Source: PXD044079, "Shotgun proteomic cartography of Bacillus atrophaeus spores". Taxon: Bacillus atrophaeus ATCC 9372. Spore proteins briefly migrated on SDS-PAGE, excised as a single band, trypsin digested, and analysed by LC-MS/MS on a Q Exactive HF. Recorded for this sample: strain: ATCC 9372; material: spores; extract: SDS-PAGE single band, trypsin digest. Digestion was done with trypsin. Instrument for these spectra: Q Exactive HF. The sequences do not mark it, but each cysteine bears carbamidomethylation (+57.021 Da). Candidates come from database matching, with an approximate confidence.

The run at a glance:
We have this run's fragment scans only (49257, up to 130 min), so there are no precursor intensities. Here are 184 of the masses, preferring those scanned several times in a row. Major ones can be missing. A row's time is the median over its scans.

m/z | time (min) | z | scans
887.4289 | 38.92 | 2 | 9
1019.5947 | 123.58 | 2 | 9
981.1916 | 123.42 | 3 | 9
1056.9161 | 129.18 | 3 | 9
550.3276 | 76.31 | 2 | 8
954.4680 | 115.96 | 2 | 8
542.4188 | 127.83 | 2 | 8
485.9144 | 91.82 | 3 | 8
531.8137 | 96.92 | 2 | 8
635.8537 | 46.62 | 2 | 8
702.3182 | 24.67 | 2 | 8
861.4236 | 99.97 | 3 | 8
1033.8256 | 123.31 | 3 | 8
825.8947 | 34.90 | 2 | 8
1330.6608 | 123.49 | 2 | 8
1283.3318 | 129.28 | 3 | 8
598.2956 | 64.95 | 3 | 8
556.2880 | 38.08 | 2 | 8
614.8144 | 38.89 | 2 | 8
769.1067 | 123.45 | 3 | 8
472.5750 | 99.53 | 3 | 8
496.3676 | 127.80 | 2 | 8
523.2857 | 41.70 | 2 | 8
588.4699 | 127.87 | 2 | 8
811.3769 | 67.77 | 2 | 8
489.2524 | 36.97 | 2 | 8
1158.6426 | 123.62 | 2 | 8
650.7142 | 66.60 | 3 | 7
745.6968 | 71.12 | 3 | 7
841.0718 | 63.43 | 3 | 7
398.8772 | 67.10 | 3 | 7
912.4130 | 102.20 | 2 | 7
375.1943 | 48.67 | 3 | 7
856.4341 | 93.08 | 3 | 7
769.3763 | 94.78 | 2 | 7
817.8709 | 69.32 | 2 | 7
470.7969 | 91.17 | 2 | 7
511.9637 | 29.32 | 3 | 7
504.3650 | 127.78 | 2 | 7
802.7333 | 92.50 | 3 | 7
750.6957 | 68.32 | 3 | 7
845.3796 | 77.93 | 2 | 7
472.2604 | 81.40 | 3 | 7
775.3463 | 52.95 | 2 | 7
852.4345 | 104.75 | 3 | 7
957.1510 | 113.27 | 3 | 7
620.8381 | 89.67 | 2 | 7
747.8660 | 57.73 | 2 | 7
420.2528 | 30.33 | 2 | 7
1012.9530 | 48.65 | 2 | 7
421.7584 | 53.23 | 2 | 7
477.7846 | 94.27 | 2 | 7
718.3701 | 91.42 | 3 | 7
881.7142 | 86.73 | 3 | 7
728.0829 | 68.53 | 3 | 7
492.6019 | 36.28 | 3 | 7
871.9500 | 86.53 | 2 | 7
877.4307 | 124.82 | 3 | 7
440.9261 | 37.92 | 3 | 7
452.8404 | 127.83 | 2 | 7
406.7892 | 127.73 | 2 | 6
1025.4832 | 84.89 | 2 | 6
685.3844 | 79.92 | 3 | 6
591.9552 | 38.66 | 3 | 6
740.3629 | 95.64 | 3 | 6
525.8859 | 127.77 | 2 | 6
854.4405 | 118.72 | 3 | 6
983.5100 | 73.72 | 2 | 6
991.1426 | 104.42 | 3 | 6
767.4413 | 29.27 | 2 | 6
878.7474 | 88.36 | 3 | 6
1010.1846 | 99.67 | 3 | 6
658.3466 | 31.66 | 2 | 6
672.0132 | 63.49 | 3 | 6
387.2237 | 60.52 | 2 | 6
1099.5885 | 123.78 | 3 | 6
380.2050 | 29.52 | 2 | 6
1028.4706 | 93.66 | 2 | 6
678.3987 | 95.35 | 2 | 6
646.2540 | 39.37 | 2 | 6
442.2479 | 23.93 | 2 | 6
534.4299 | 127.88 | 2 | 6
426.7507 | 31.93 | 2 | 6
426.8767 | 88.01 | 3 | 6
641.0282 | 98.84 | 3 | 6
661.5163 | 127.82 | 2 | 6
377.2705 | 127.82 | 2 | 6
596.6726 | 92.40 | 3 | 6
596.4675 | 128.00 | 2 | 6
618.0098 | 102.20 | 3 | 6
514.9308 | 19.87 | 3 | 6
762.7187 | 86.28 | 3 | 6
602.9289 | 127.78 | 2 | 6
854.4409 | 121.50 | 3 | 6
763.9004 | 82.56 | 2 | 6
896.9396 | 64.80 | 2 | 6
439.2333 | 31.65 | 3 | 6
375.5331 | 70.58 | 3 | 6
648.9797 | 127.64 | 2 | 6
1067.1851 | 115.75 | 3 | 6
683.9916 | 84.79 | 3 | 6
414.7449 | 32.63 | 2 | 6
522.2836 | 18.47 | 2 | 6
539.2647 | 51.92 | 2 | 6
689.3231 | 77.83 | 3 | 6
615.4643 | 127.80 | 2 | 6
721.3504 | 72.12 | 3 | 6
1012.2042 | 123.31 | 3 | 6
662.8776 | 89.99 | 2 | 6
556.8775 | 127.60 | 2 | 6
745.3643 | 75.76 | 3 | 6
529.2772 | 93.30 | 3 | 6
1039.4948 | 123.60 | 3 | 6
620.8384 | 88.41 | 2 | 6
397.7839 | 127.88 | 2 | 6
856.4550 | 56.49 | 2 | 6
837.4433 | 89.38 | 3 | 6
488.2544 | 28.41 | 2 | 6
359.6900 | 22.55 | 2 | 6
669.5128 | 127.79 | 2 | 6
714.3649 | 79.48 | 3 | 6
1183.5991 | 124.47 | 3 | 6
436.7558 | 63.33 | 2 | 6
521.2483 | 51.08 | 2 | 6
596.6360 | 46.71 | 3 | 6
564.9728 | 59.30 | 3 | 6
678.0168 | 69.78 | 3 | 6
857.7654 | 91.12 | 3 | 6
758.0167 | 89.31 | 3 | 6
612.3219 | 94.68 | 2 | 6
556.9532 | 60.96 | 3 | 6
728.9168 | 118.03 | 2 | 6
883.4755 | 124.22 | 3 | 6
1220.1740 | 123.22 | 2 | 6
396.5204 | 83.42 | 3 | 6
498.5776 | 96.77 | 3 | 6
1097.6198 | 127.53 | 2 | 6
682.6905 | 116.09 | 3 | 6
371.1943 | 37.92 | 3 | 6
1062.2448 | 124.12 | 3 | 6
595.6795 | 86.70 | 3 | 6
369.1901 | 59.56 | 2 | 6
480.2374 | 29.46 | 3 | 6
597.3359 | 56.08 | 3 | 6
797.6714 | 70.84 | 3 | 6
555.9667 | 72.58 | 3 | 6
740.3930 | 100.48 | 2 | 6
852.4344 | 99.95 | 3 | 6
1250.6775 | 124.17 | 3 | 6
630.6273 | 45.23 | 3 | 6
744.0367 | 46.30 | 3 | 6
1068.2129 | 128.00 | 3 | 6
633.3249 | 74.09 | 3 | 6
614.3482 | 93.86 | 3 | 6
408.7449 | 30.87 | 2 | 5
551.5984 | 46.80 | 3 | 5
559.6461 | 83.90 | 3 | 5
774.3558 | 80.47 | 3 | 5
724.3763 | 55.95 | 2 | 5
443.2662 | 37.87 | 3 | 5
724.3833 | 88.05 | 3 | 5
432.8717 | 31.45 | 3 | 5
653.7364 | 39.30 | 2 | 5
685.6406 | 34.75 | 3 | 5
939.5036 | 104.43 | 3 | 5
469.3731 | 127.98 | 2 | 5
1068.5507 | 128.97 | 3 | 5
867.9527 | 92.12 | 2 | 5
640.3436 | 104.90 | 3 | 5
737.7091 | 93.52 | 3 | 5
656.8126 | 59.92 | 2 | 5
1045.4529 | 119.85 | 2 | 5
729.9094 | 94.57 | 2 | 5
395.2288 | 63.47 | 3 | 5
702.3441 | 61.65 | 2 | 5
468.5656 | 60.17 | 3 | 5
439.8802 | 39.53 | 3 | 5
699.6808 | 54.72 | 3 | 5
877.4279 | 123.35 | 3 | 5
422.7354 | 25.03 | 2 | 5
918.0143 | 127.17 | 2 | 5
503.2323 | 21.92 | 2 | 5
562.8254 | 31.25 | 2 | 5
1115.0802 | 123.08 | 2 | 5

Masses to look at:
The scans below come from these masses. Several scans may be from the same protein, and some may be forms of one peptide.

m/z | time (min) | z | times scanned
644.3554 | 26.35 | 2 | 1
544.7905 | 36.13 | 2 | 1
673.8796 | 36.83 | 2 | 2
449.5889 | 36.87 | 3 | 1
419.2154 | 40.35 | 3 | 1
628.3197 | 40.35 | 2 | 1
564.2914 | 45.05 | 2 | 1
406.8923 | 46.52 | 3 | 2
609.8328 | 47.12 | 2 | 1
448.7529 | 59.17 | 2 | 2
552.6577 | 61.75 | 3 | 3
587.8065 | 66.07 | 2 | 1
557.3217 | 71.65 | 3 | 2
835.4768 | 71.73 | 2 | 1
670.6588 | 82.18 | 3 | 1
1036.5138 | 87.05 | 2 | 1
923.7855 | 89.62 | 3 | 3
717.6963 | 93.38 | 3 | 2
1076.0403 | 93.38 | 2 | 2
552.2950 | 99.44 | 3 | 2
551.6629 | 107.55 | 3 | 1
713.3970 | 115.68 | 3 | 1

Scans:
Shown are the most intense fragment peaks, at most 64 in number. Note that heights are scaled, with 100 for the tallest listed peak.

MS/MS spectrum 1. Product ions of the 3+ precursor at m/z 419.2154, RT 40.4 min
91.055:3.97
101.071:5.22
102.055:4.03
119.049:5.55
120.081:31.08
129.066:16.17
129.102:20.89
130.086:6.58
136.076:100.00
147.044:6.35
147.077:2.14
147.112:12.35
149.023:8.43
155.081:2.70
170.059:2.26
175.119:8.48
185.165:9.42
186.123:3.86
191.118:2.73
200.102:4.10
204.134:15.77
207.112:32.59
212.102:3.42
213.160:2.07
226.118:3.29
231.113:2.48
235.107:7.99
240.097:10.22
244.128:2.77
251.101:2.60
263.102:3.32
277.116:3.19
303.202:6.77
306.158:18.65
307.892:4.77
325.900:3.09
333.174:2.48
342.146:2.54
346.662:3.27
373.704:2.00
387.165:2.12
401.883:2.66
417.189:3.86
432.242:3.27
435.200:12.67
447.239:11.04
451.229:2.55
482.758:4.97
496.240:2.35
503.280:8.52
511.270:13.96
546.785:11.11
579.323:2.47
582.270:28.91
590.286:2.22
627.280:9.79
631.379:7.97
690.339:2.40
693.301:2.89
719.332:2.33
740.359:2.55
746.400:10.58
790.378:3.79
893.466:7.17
Shortlist:
  YAGAFDKAEVGK [99%]
Ion assignments: 101.071 is int(AG-CO); 102.055 is immonium E; 120.081 is immonium F; 129.066 is int(AG); 129.102 is y1-H2O; 130.086 is y1-NH3; 136.076 is immonium Y; 147.112 is y1; 186.123 is y2-H2O; 200.102 is int(AGA); 204.134 is y2; 207.112 is a2; 235.107 is b2; 244.128 is int(DK); 263.102 is int(FD); 303.202 is y3; 373.704 is y7^2; 432.242 is y4; 447.239 is y8^2; 482.758 is y9^2; 503.280 is y5; 511.270 is y10^2; 546.785 is y11^2; 631.379 is y6; 746.400 is y7; 893.466 is y8

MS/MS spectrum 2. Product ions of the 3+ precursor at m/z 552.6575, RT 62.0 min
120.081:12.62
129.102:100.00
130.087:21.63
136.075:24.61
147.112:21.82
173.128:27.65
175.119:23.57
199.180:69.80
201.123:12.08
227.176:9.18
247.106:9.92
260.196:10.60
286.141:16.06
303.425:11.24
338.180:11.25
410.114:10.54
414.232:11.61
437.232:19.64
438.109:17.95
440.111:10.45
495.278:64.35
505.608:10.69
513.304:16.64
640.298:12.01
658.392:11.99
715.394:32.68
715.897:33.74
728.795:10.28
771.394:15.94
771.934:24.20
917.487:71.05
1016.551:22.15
Shortlist:
  IIDGLKVPSTDKELK [90%]
Ion assignments: 129.102 is y1-H2O; 130.087 is y1-NH3; 147.112 is y1; 199.180 is a2; 227.176 is b2; 260.196 is y2; 414.232 is int(DGLK); 715.394 is y13^2; 715.897 is y13^2+i; 771.934 is y14^2; 917.487 is y8; 1016.551 is y9

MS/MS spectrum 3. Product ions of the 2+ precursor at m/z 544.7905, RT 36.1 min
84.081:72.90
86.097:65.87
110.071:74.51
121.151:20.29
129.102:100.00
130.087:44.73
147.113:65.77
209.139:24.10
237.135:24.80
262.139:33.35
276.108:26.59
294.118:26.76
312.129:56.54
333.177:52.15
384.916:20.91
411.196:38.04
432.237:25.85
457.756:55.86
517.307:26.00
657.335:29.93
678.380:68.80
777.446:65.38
Shortlist:
  SSHVFVVADK [99%]
Ion assignments: 84.081 is immonium K-NH3; 110.071 is immonium H; 129.102 is y1-H2O; 130.087 is y1-NH3; 147.113 is y1; 209.139 is int(HV-CO); 237.135 is int(HV); 262.139 is y2; 294.118 is b3-H2O; 312.129 is b3; 333.177 is y3; 411.196 is b4; 432.237 is y4; 457.756 is y8^2; 657.335 is b6; 678.380 is y6; 777.446 is y7

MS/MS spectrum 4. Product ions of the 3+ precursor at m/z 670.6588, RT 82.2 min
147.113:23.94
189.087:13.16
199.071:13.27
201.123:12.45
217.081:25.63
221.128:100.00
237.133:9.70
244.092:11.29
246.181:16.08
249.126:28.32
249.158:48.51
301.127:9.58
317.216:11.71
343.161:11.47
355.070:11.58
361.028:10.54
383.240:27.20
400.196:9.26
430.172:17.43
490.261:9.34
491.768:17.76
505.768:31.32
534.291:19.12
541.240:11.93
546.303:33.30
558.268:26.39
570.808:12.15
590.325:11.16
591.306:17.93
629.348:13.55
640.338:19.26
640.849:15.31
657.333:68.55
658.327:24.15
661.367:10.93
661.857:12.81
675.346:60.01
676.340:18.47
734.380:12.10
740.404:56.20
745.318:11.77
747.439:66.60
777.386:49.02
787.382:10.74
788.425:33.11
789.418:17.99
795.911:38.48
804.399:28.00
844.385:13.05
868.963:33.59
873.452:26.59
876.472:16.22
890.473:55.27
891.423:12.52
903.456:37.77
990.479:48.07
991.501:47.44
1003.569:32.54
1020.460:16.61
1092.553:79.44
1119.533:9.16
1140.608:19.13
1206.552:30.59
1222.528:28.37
Shortlist:
  KWDQVFSESDIEYHVK [99%]
Ion assignments: 147.113 is y1; 246.181 is y2; 343.161 is int(DQV); 383.240 is y3; 400.196 is int(YHV); 430.172 is int(WDQ); 541.240 is b4-NH3; 546.303 is y4; 558.268 is b4; 657.333 is b5; 658.327 is y5-NH3; 675.346 is y5; 787.382 is b6-NH3; 788.425 is y6; 804.399 is b6; 891.423 is b7; 903.456 is y7; 990.479 is y8; 1020.460 is b8; 1119.533 is y9; 1206.552 is y10; 1222.528 is b10
Likely co-fragmented peptide: TFTDEPYGIAVK [z=2] - 317.216 is y3; 747.439 is y7; 991.501 is y9; 1092.553 is y10

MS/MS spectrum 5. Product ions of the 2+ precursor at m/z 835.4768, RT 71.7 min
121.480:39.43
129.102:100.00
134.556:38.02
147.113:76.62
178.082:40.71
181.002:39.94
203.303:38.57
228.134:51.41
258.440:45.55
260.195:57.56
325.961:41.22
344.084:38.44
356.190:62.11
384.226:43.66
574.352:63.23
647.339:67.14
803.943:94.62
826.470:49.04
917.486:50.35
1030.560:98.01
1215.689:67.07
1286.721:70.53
Shortlist:
  VGVQAGKIEVDGASVIK [90%]
Ion assignments: 129.102 is a2; 147.113 is y1; 228.134 is int(VQ); 260.195 is y2; 356.190 is int(GVQA); 384.226 is b4; 574.352 is y6; 647.339 is b14-H2O^2; 826.470 is p-H2O^2; 917.486 is y9; 1030.560 is y10; 1215.689 is y12; 1286.721 is y13

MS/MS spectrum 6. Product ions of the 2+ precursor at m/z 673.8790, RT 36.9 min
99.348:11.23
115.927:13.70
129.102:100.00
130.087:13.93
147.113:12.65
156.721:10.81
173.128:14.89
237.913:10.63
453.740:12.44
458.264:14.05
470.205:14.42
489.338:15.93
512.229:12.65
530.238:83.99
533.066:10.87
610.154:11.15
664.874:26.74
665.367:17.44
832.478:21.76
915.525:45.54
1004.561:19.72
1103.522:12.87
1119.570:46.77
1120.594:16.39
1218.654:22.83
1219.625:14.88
Shortlist:
  KVDTAVEDLTKK [99%]
Ion assignments: 129.102 is y1-H2O; 130.087 is y1-NH3; 147.113 is y1; 458.264 is int(DLTK); 489.338 is y4; 664.874 is p-H2O^2; 665.367 is p-NH3^2; 832.478 is y7; 1004.561 is y9; 1218.654 is y11

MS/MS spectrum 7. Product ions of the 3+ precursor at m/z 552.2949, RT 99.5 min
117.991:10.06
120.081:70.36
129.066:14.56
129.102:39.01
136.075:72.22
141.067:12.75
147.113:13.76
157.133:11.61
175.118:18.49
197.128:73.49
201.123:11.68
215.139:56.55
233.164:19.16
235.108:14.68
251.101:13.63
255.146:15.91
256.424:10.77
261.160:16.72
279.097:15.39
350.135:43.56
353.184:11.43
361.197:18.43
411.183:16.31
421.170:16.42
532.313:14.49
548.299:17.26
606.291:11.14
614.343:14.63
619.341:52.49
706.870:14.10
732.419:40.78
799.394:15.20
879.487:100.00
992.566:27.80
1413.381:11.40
Shortlist:
  EIADYAIFLASDKAK [99%]
Ion assignments: 120.081 is immonium F; 129.102 is y1-H2O; 136.075 is immonium Y; 147.113 is y1; 201.123 is y2-NH3; 215.139 is a2; 233.164 is int(IF-CO); 235.108 is int(YA); 251.101 is int(DY-CO); 261.160 is int(IF); 279.097 is int(DY); 350.135 is int(ADY); 411.183 is b4-H2O; 421.170 is int(ADYA); 532.313 is y10^2; 548.299 is y5; 619.341 is y6; 706.870 is y13^2; 732.419 is y7; 879.487 is y8; 992.566 is y9

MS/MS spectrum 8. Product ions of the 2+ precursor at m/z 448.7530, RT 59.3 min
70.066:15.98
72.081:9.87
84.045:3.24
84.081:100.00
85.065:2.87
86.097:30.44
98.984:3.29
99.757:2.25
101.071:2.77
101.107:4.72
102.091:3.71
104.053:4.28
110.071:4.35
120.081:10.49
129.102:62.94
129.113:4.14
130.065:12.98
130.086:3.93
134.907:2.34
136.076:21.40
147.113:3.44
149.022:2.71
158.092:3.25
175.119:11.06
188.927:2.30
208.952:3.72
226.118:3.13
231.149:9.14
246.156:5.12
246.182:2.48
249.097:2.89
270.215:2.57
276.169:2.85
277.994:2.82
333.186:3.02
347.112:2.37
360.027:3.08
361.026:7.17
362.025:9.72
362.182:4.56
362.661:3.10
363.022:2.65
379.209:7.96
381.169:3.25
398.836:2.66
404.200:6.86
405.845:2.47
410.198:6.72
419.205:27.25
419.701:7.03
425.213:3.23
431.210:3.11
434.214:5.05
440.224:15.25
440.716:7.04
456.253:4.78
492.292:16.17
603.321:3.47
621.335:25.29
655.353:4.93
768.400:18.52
Shortlist:
  KFEIGFR [99%]
Ion assignments: 84.045 is immonium E-H2O; 84.081 is immonium K-NH3; 86.097 is immonium L/I; 101.107 is a1; 120.081 is immonium F; 129.113 is immonium R; 158.092 is y1-NH3; 175.119 is y1; 276.169 is b2; 362.182 is y3-NH3; 379.209 is y3; 492.292 is y4; 603.321 is y5-H2O; 621.335 is y5; 768.400 is y6

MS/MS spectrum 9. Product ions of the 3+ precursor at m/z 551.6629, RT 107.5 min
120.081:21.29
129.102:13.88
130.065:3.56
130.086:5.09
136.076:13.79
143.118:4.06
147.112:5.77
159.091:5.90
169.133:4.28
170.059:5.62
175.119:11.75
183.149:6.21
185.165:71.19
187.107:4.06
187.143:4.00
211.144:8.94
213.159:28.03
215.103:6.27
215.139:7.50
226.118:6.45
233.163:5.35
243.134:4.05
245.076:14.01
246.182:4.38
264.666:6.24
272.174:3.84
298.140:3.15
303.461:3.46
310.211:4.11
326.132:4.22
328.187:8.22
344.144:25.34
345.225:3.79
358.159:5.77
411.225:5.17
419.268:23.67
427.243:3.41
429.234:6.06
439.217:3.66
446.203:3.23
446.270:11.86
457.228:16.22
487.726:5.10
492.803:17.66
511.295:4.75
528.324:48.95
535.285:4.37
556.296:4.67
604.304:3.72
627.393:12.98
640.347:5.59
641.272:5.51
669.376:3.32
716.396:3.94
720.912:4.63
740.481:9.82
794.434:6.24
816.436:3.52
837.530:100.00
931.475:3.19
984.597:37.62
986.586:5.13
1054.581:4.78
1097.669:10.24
Shortlist:
  VLEDVIFPLVPQKR [99%]
Ion assignments: 120.081 is immonium F; 175.119 is y1; 183.149 is int(PL-CO); 185.165 is a2; 187.107 is int(DV-CO); 211.144 is int(PL); 213.159 is b2; 215.103 is int(DV); 215.139 is int(LE-CO); 226.118 is int(PQ); 243.134 is int(LE); 245.076 is int(ED); 264.666 is y4^2; 310.211 is int(PLV); 326.132 is int(EDV-H2O); 328.187 is int(DVI); 344.144 is int(EDV); 358.159 is int(LED); 419.268 is y7^2; 429.234 is a4; 439.217 is b4-H2O; 457.228 is b4; 492.803 is y8^2; 511.295 is y4-NH3; 528.324 is y4; 556.296 is b5; 627.393 is y5; 669.376 is b6; 720.912 is y12^2; 740.481 is y6; 837.530 is y7; 984.597 is y8; 1097.669 is y9

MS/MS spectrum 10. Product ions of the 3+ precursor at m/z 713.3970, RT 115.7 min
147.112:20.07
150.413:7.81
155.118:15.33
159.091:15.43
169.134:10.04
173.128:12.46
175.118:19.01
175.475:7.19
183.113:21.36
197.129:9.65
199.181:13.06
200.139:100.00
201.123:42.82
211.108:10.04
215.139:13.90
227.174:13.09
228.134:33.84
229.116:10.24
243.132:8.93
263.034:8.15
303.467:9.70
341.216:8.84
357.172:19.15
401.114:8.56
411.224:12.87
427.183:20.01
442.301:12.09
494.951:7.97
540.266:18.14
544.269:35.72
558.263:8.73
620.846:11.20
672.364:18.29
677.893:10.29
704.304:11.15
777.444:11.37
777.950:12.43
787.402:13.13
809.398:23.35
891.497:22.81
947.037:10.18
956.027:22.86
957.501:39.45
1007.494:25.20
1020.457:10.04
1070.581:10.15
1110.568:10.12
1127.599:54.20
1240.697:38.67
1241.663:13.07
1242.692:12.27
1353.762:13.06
Shortlist:
  NLEDLSLIIGLGLDKPENGK [99%]
Ion assignments: 147.112 is y1; 173.128 is int(LS-CO); 183.113 is int(LS-H2O); 199.181 is int(LI-CO); 200.139 is a2; 201.123 is int(LS); 211.108 is b2-NH3; 215.139 is int(LE-CO); 227.174 is int(LI); 228.134 is b2; 229.116 is int(DL); 243.132 is int(LE); 341.216 is int(IGLG); 357.172 is b3; 544.269 is y5; 620.846 is y12^2; 672.364 is y6; 777.444 is y15^2; 777.950 is y15^2+i; 787.402 is y7; 891.497 is y17^2; 956.027 is y18^2; 957.501 is y9; 1070.581 is y10; 1110.568 is y11-NH3; 1127.599 is y11; 1240.697 is y12; 1353.762 is y13

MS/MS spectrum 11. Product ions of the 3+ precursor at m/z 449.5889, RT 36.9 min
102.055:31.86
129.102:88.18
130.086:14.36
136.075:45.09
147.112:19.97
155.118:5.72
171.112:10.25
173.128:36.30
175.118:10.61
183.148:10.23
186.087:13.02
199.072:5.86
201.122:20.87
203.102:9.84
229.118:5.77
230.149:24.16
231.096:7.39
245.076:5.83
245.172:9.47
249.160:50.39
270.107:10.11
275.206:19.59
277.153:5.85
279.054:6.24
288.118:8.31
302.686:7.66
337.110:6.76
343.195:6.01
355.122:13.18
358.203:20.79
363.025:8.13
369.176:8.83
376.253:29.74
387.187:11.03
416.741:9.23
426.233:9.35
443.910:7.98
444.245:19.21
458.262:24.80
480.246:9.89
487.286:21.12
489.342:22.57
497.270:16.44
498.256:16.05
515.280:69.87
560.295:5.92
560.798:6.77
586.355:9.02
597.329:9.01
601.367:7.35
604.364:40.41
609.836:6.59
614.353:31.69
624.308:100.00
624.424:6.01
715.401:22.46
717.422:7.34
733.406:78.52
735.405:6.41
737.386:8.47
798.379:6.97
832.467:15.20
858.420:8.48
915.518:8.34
The same neutral mass as scan 6, in a different charge state and at about the same time. Recurring here: that scan's y1, y4 and y7.
Shortlist:
  KVDTAVEDLTKK [99%]
Ion assignments: 102.055 is immonium E; 129.102 is y1-H2O; 130.086 is y1-NH3; 147.112 is y1; 171.112 is int(AV); 201.122 is int(VE-CO); 229.118 is int(VE); 230.149 is int(TK); 245.076 is int(ED); 245.172 is y4^2; 270.107 is int(DTA-H2O); 275.206 is y2; 288.118 is int(DTA); 302.686 is y5^2; 343.195 is b3; 358.203 is y6-H2O^2; 376.253 is y3; 387.187 is int(VDTA); 416.741 is y7^2; 426.233 is b4-H2O; 443.910 is p-NH3^3; 444.245 is b4; 458.262 is int(DLTK); 487.286 is a5; 489.342 is y4; 497.270 is b5-H2O; 498.256 is b5-NH3; 515.280 is b5; 560.295 is y10^2; 560.798 is y10^2+i; 586.355 is y5-H2O; 597.329 is b6-NH3; 604.364 is y5; 609.836 is y11^2; 614.353 is b6; 715.401 is y6-H2O; 733.406 is y6; 832.467 is y7; 858.420 is b8

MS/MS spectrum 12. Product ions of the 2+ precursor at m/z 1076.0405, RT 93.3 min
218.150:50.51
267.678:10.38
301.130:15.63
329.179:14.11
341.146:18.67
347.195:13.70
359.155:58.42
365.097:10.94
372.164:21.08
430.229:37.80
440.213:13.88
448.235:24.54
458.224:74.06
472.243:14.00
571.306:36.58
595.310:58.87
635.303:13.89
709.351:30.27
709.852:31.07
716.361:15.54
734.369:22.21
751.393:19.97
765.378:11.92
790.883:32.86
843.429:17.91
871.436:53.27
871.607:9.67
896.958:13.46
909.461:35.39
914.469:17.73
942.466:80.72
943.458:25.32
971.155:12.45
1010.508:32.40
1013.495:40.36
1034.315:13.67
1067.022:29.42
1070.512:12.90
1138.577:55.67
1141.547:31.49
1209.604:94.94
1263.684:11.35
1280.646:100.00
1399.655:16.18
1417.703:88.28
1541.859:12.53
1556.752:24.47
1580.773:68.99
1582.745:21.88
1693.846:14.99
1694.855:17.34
Shortlist:
  SGVDVIYHAAGATGTGVFTEAK [99%]
Ion assignments: 218.150 is y2; 301.130 is int(YH); 329.179 is y3-H2O; 341.146 is b4-H2O; 347.195 is y3; 359.155 is b4; 372.164 is int(YHA); 430.229 is y4-H2O; 440.213 is b5-H2O; 448.235 is y4; 458.224 is b5; 571.306 is b6; 595.310 is y5; 709.351 is y15^2; 709.852 is y15^2+i; 716.361 is b7-H2O; 734.369 is b7; 751.393 is y7; 790.883 is y16^2; 843.429 is b18-H2O^2; 871.436 is b8; 896.958 is y18^2; 909.461 is y9; 914.469 is a9; 942.466 is b9; 1010.508 is y10; 1013.495 is b10; 1067.022 is p-H2O^2; 1070.512 is b11; 1138.577 is y12; 1141.547 is b12; 1209.604 is y13; 1280.646 is y14; 1417.703 is y15; 1556.752 is b17; 1580.773 is y16; 1693.846 is y17; 1694.855 is y17+i

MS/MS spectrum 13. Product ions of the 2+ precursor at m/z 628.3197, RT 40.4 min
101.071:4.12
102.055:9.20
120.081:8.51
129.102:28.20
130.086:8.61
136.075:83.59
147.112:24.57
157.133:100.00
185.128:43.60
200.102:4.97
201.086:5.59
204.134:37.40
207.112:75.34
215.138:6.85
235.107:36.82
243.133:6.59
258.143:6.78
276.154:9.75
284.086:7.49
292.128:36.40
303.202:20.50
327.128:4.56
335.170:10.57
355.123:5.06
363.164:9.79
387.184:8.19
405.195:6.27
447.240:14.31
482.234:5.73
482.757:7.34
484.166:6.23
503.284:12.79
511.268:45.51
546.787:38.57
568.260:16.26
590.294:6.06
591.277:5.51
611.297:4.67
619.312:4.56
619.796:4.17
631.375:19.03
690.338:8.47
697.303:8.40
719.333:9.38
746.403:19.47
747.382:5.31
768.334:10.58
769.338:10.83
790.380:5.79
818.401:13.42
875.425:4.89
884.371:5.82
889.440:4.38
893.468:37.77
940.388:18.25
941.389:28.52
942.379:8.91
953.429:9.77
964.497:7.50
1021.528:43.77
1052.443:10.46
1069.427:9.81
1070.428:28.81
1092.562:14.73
The same neutral mass as scan 1, at another charge and at about the same time. Recurring here: scan 1's y5, y6, y7, y8, y8^2, y9^2, y10^2 and y11^2.
Shortlist:
  YAGAFDKAEVGK [99%]
Ion assignments: 102.055 is immonium E; 120.081 is immonium F; 129.102 is y1-H2O; 130.086 is y1-NH3; 136.075 is immonium Y; 147.112 is y1; 200.102 is int(AGA); 201.086 is int(AE); 204.134 is y2; 207.112 is a2; 235.107 is b2; 292.128 is b3; 303.202 is y3; 335.170 is a4; 363.164 is b4; 447.240 is y8^2; 482.757 is y9^2; 503.284 is y5; 511.268 is y10^2; 546.787 is y11^2; 619.312 is p-H2O^2; 631.375 is y6; 746.403 is y7; 893.468 is y8; 953.429 is b9; 1021.528 is y10; 1092.562 is y11
Likely co-fragmented peptide: ALEGDAEYEEK [z=2] - 185.128 is b2; 276.154 is y2; 405.195 is y3; 568.260 is y4; 697.303 is y5; 768.334 is y6; 940.388 is y8; 1069.427 is y9

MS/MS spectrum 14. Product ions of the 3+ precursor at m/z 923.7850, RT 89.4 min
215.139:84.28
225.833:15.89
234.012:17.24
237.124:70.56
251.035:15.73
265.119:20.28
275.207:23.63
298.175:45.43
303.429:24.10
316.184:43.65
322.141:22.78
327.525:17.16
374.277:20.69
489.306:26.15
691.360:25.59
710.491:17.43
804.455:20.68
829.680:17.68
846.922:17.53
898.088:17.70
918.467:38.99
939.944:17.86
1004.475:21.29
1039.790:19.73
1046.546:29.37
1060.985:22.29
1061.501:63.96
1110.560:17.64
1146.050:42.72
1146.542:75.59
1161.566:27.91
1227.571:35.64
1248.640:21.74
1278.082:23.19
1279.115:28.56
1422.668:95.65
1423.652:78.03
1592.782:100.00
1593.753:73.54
Shortlist:
  TITYGLDQDAVGISSSDQNLSDDVKK [99%]
Ion assignments: 215.139 is b2; 237.124 is int(TY-CO); 265.119 is int(TY); 275.207 is y2; 298.175 is b3-H2O; 316.184 is b3; 322.141 is int(TYG); 374.277 is y3; 489.306 is y4; 691.360 is y6; 804.455 is y7; 1046.546 is y9; 1060.985 is y20^2; 1146.050 is y22^2; 1146.542 is y22^2+i; 1161.566 is y10; 1227.571 is y23^2; 1422.668 is y13; 1592.782 is y15

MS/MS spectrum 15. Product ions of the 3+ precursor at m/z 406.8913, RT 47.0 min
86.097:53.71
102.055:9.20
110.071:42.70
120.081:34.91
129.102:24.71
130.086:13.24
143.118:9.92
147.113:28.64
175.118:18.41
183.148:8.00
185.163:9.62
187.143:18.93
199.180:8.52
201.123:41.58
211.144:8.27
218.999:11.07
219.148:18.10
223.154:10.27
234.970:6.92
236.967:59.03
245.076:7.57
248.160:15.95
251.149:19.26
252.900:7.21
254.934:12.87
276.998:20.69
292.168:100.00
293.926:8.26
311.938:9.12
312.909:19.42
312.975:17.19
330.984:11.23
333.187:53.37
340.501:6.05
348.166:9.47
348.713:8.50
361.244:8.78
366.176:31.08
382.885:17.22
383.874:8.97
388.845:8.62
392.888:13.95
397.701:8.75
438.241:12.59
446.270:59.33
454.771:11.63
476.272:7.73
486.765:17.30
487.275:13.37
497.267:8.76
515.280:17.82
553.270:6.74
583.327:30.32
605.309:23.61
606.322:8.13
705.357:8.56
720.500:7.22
Compared with scan 11, this peptide measures about 128.09 Da lighter. Shared peaks include that scan's b5 and y1. Shifted by that mass: that scan's y3 to 248.160 (y2 here), y4 to 361.244 (y3 here), y5 to 476.272 (y4 here), y6 to 605.309 (y5 here).
Shortlist:
  KVDTAVEDLTK [99%]
Ion assignments: 86.097 is immonium L/I; 102.055 is immonium E; 129.102 is y1-H2O; 130.086 is y1-NH3; 147.113 is y1; 211.144 is b2-NH3; 248.160 is y2; 361.244 is y3; 476.272 is y4; 497.267 is b5-H2O; 515.280 is b5; 605.309 is y5

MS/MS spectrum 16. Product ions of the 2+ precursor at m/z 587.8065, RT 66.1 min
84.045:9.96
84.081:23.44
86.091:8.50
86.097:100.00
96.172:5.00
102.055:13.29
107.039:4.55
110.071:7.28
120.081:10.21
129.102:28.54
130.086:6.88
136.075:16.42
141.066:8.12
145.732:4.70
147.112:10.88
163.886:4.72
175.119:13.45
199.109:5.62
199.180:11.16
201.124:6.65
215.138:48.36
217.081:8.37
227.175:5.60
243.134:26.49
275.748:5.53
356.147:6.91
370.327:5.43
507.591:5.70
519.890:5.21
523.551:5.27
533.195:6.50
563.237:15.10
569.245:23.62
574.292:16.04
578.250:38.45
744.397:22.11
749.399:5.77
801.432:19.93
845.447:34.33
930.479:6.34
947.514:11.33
Shortlist:
  TDITGLGDQVR [99%]
Ion assignments: 84.045 is immonium Q-NH3; 86.097 is immonium L/I; 175.119 is y1; 217.081 is b2; 574.292 is y5; 744.397 is y7; 845.447 is y8

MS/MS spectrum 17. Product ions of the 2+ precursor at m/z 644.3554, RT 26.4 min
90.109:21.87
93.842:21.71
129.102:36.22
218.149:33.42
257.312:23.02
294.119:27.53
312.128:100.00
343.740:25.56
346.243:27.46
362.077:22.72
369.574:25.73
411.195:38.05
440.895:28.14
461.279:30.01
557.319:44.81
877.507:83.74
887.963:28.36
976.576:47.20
Relative to scan 3, the neutral mass is about 199.13 Da heavier. The peaks in common include scan 3's b3 and b4. Moved by the same mass, divided by the ion's charge: scan 3's y1 to 346.243 (y3 here), y6 to 877.507 (y8 here), y7 to 976.576 (y9 here), y8^2 to 557.319 (y10^2 here).
Shortlist:
  SSHVFVVADKAK [99%]
Ion assignments: 129.102 is y1-H2O; 218.149 is y2; 294.119 is b3-H2O; 312.128 is b3; 346.243 is y3; 411.195 is b4; 557.319 is y10^2; 877.507 is y8; 976.576 is y9

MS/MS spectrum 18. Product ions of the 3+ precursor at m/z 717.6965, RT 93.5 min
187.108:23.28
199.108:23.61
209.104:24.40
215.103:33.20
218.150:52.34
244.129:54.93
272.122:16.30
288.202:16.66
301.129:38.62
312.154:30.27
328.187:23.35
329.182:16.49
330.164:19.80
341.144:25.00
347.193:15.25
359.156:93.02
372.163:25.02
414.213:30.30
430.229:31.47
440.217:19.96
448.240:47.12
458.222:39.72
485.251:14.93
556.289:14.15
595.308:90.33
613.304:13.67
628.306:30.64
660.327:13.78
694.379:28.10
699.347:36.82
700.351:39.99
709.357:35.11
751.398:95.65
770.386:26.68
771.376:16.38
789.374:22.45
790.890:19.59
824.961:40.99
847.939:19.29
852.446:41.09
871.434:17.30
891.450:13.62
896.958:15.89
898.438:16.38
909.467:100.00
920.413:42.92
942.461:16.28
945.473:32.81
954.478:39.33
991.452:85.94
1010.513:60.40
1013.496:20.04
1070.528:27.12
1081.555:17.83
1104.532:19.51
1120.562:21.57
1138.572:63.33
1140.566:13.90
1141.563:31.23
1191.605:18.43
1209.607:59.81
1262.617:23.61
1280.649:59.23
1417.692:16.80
The same neutral mass as scan 12, at another charge and at about the same time. The peaks in common include scan 12's y9, y10, y12, y13, y14, y15^2, y16^2 and y18^2.
Shortlist:
  SGVDVIYHAAGATGTGVFTEAK [99%]
Ion assignments: 187.108 is int(VD-CO); 209.104 is int(HA); 215.103 is int(VD); 218.150 is y2; 244.129 is b3; 272.122 is int(GVD); 301.129 is int(YH); 328.187 is int(DVI); 329.182 is y3-H2O; 330.164 is y3-NH3; 341.144 is b4-H2O; 347.193 is y3; 359.156 is b4; 414.213 is int(IYH); 430.229 is y4-H2O; 440.217 is b5-H2O; 448.240 is y4; 458.222 is b5; 485.251 is int(IYHA); 595.308 is y5; 694.379 is y6; 700.351 is y15-H2O^2; 709.357 is y15^2; 751.398 is y7; 790.890 is y16^2; 852.446 is y8; 871.434 is b8; 891.450 is y9-H2O; 896.958 is y18^2; 909.467 is y9; 942.461 is b9; 945.473 is y19-H2O^2; 954.478 is y19^2; 1010.513 is y10; 1013.496 is b10; 1070.528 is b11; 1081.555 is y11; 1120.562 is y12-H2O; 1138.572 is y12; 1141.563 is b12; 1191.605 is y13-H2O; 1209.607 is y13; 1280.649 is y14

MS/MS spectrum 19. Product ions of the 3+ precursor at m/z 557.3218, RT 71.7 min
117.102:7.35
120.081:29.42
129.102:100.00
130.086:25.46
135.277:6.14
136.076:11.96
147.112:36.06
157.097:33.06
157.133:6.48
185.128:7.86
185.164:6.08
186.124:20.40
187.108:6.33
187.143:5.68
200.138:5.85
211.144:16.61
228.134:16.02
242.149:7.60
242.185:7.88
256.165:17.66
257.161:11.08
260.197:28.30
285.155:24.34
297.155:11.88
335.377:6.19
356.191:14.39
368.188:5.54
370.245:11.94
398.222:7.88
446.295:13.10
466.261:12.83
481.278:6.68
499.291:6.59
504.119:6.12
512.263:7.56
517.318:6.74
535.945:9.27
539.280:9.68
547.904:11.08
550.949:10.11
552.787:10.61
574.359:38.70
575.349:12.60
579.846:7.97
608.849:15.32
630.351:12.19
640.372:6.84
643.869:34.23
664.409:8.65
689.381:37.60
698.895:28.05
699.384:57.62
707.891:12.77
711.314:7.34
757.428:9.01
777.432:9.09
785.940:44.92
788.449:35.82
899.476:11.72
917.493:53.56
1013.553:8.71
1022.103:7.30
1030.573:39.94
The same neutral mass as scan 5, in a different charge state and at about the same time. Shared peaks include scan 5's y1, y2, y6, y9 and y10.
Shortlist:
  VGVQAGKIEVDGASVIK [99%]
Ion assignments: 129.102 is a2; 130.086 is y1-NH3; 147.112 is y1; 157.097 is b2; 186.124 is int(GK); 187.108 is int(SV); 200.138 is int(VQ-CO); 228.134 is int(VQ); 242.185 is y2-H2O; 256.165 is b3; 257.161 is int(AGK); 260.197 is y2; 285.155 is int(GVQ); 356.191 is int(GVQA); 370.245 is int(AGKI); 446.295 is y4; 574.359 is y6; 640.372 is b7; 643.869 is y13^2; 689.381 is y7; 698.895 is y14-H2O^2; 699.384 is y14-NH3^2; 707.891 is y14^2; 757.428 is y15^2; 777.432 is y16-NH3^2; 785.940 is y16^2; 788.449 is y8; 899.476 is y9-H2O; 917.493 is y9; 1013.553 is y10-NH3; 1030.573 is y10

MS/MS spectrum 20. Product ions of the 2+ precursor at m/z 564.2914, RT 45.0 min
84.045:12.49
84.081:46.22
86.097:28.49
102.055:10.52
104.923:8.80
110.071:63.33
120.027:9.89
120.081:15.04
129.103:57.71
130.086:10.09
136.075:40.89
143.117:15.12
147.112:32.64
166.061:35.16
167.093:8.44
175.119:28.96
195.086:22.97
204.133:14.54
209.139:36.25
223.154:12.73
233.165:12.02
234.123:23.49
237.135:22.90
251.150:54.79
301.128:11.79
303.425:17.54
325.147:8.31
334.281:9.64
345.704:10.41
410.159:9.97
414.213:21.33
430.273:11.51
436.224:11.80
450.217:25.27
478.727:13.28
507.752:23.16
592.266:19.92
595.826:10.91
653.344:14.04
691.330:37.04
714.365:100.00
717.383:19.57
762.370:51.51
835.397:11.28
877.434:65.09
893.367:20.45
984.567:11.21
Shortlist:
  IHYPQQWR [99%]
Ion assignments: 84.045 is immonium Q-NH3; 86.097 is immonium L/I; 110.071 is immonium H; 136.075 is immonium Y; 175.119 is y1; 223.154 is a2; 251.150 is b2; 414.213 is b3; 507.752 is y7^2; 714.365 is y5; 877.434 is y6

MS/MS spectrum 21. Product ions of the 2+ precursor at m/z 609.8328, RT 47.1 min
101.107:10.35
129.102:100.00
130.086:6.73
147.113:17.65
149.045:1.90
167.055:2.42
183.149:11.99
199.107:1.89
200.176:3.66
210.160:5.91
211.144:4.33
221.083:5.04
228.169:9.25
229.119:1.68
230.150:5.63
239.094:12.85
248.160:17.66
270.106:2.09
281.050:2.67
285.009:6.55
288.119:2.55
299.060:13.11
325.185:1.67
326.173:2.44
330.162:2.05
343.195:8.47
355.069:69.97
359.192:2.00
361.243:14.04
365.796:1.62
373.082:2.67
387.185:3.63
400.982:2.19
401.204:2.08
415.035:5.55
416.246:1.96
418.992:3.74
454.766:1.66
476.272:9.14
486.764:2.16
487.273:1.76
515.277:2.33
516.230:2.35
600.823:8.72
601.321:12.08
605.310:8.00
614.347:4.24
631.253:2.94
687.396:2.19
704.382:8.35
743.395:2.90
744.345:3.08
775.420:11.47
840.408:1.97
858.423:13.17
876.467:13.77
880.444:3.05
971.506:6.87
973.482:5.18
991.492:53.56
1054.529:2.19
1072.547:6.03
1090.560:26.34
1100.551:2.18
Same neutral mass as scan 15, in a different charge state and at about the same time. The peaks in common include scan 15's b5, y1, y2, y3, y4 and y5.
Shortlist:
  KVDTAVEDLTK [99%]
Ion assignments: 101.107 is a1; 129.102 is y1-H2O; 130.086 is y1-NH3; 147.113 is y1; 200.176 is a2; 210.160 is b2-H2O; 211.144 is b2-NH3; 228.169 is b2; 229.119 is int(VE); 230.150 is y2-H2O; 248.160 is y2; 270.106 is int(DTA-H2O); 288.119 is int(DTA); 325.185 is b3-H2O; 326.173 is b3-NH3; 343.195 is b3; 361.243 is y3; 387.185 is int(VDTA); 401.204 is int(TAVE); 476.272 is y4; 515.277 is b5; 600.823 is p-H2O^2; 601.321 is p-NH3^2; 605.310 is y5; 614.347 is b6; 704.382 is y6; 743.395 is b7; 775.420 is y7; 840.408 is b8-H2O; 858.423 is b8; 876.467 is y8; 971.506 is b9; 973.482 is y9-H2O; 991.492 is y9; 1054.529 is b10-H2O; 1072.547 is b10; 1090.560 is y10

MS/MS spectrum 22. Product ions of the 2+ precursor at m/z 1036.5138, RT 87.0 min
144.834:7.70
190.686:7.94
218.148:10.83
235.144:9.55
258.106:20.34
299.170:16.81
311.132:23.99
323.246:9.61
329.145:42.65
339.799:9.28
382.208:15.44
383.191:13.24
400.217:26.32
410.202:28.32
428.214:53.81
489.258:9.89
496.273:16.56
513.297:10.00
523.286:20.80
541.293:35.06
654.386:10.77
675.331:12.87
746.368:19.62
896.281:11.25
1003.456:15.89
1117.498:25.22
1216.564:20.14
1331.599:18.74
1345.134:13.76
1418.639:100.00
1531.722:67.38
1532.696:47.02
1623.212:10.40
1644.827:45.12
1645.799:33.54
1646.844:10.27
Shortlist:
  EGAAVIISDVNEQAGEEAAAK [99%]
Ion assignments: 218.148 is y2; 258.106 is b3; 299.170 is int(GAAV); 311.132 is b4-H2O; 329.145 is b4; 400.217 is a5; 410.202 is b5-H2O; 428.214 is b5; 489.258 is y5; 523.286 is b6-H2O; 541.293 is b6; 654.386 is b7; 675.331 is y7; 746.368 is y8; 1003.456 is y10; 1117.498 is y11; 1216.564 is y12; 1331.599 is y13; 1418.639 is y14; 1531.722 is y15; 1644.827 is y16

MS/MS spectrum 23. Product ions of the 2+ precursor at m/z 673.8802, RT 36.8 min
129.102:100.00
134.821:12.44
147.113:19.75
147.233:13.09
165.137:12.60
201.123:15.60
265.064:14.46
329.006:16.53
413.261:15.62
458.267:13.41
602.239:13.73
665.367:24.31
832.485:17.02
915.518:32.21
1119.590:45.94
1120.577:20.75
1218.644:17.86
Same precursor as scan 6 and at about the same time. Recurring here: that scan's y1, y7 and y11.
Shortlist:
  KVDTAVEDLTKK [90%]
Ion assignments: 129.102 is y1-H2O; 147.113 is y1; 665.367 is p-NH3^2; 832.485 is y7; 1119.590 is y10; 1218.644 is y11

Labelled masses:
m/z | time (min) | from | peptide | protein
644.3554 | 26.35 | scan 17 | SSHVFVVADKAK | GerA germination receptor protein (A0ABM5M118)
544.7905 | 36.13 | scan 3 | SSHVFVVADK | GerA germination receptor protein (A0ABM5M118)
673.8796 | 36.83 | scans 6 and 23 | KVDTAVEDLTKK | Lipoprotein (A0ABN3ZDF2)
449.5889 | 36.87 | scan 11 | KVDTAVEDLTKK | Lipoprotein (A0ABN3ZDF2)
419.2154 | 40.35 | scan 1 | YAGAFDKAEVGK | Lipoprotein (A0ABN3ZDF2)
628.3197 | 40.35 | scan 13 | YAGAFDKAEVGK | Lipoprotein (A0ABN3ZDF2)
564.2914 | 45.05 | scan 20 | IHYPQQWR | GerA germination receptor protein (A0ABM5M118)
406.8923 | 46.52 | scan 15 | KVDTAVEDLTK | Lipoprotein (A0ABN3ZDF2)
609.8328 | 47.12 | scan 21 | KVDTAVEDLTK | Lipoprotein (A0ABN3ZDF2)
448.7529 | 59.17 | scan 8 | KFEIGFR | Lipoprotein (A0ABN3ZDF2)
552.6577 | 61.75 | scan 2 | IIDGLKVPSTDKELK | Lipoprotein (A0ABN3ZDF2)
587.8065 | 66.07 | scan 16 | TDITGLGDQVR | GerA germination receptor protein (A0ABM5M118)
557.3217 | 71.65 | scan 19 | VGVQAGKIEVDGASVIK | GerA germination receptor protein (A0ABM5M118)
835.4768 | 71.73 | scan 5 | VGVQAGKIEVDGASVIK | GerA germination receptor protein (A0ABM5M118)
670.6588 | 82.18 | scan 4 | KWDQVFSESDIEYHVK | GerA germination receptor protein (A0ABM5M118)
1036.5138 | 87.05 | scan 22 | EGAAVIISDVNEQAGEEAAAK | 3-hydroxybutyrate dehydrogenase (A0ABM5M2P7)
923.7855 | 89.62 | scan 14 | TITYGLDQDAVGISSSDQNLSDDVKK | Lipoprotein (A0ABN3ZDF2)
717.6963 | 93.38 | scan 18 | SGVDVIYHAAGATGTGVFTEAK | Lipoprotein (A0ABN3ZDF2)
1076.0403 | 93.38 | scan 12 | SGVDVIYHAAGATGTGVFTEAK | Lipoprotein (A0ABN3ZDF2)
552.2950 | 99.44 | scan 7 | EIADYAIFLASDKAK | 3-hydroxybutyrate dehydrogenase (A0ABM5M2P7)
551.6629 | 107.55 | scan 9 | VLEDVIFPLVPQKR | 3-hydroxybutyrate dehydrogenase (A0ABM5M2P7)
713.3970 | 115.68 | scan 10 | NLEDLSLIIGLGLDKPENGK | GerA germination receptor protein (A0ABM5M118)

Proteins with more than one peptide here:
- Scans 1, 2, 6, 8, 11, 12, 13, 14, 15, 18, 21 and 23: 7 peptides of Lipoprotein (BATR1942_13620, A0ABN3ZDF2). These scans cover residues 180-186, 202-213, 222-243, 284-295, 306-331 and 340-354 of its 359 residues.
- Scans 3, 4, 5, 10, 16, 17, 19 and 20: 7 peptides of GerA germination receptor protein (BATR1942_14455, A0ABM5M118). These scans cover residues 23-42, 128-139, 192-208, 321-339 and 344-359 of its 372 residues.
- Scans 7, 9 and 22: 3 peptides of 3-hydroxybutyrate dehydrogenase (BATR1942_17505, A0ABM5M2P7). These scans cover residues 30-50, 212-225 and 231-245 of its 261 residues.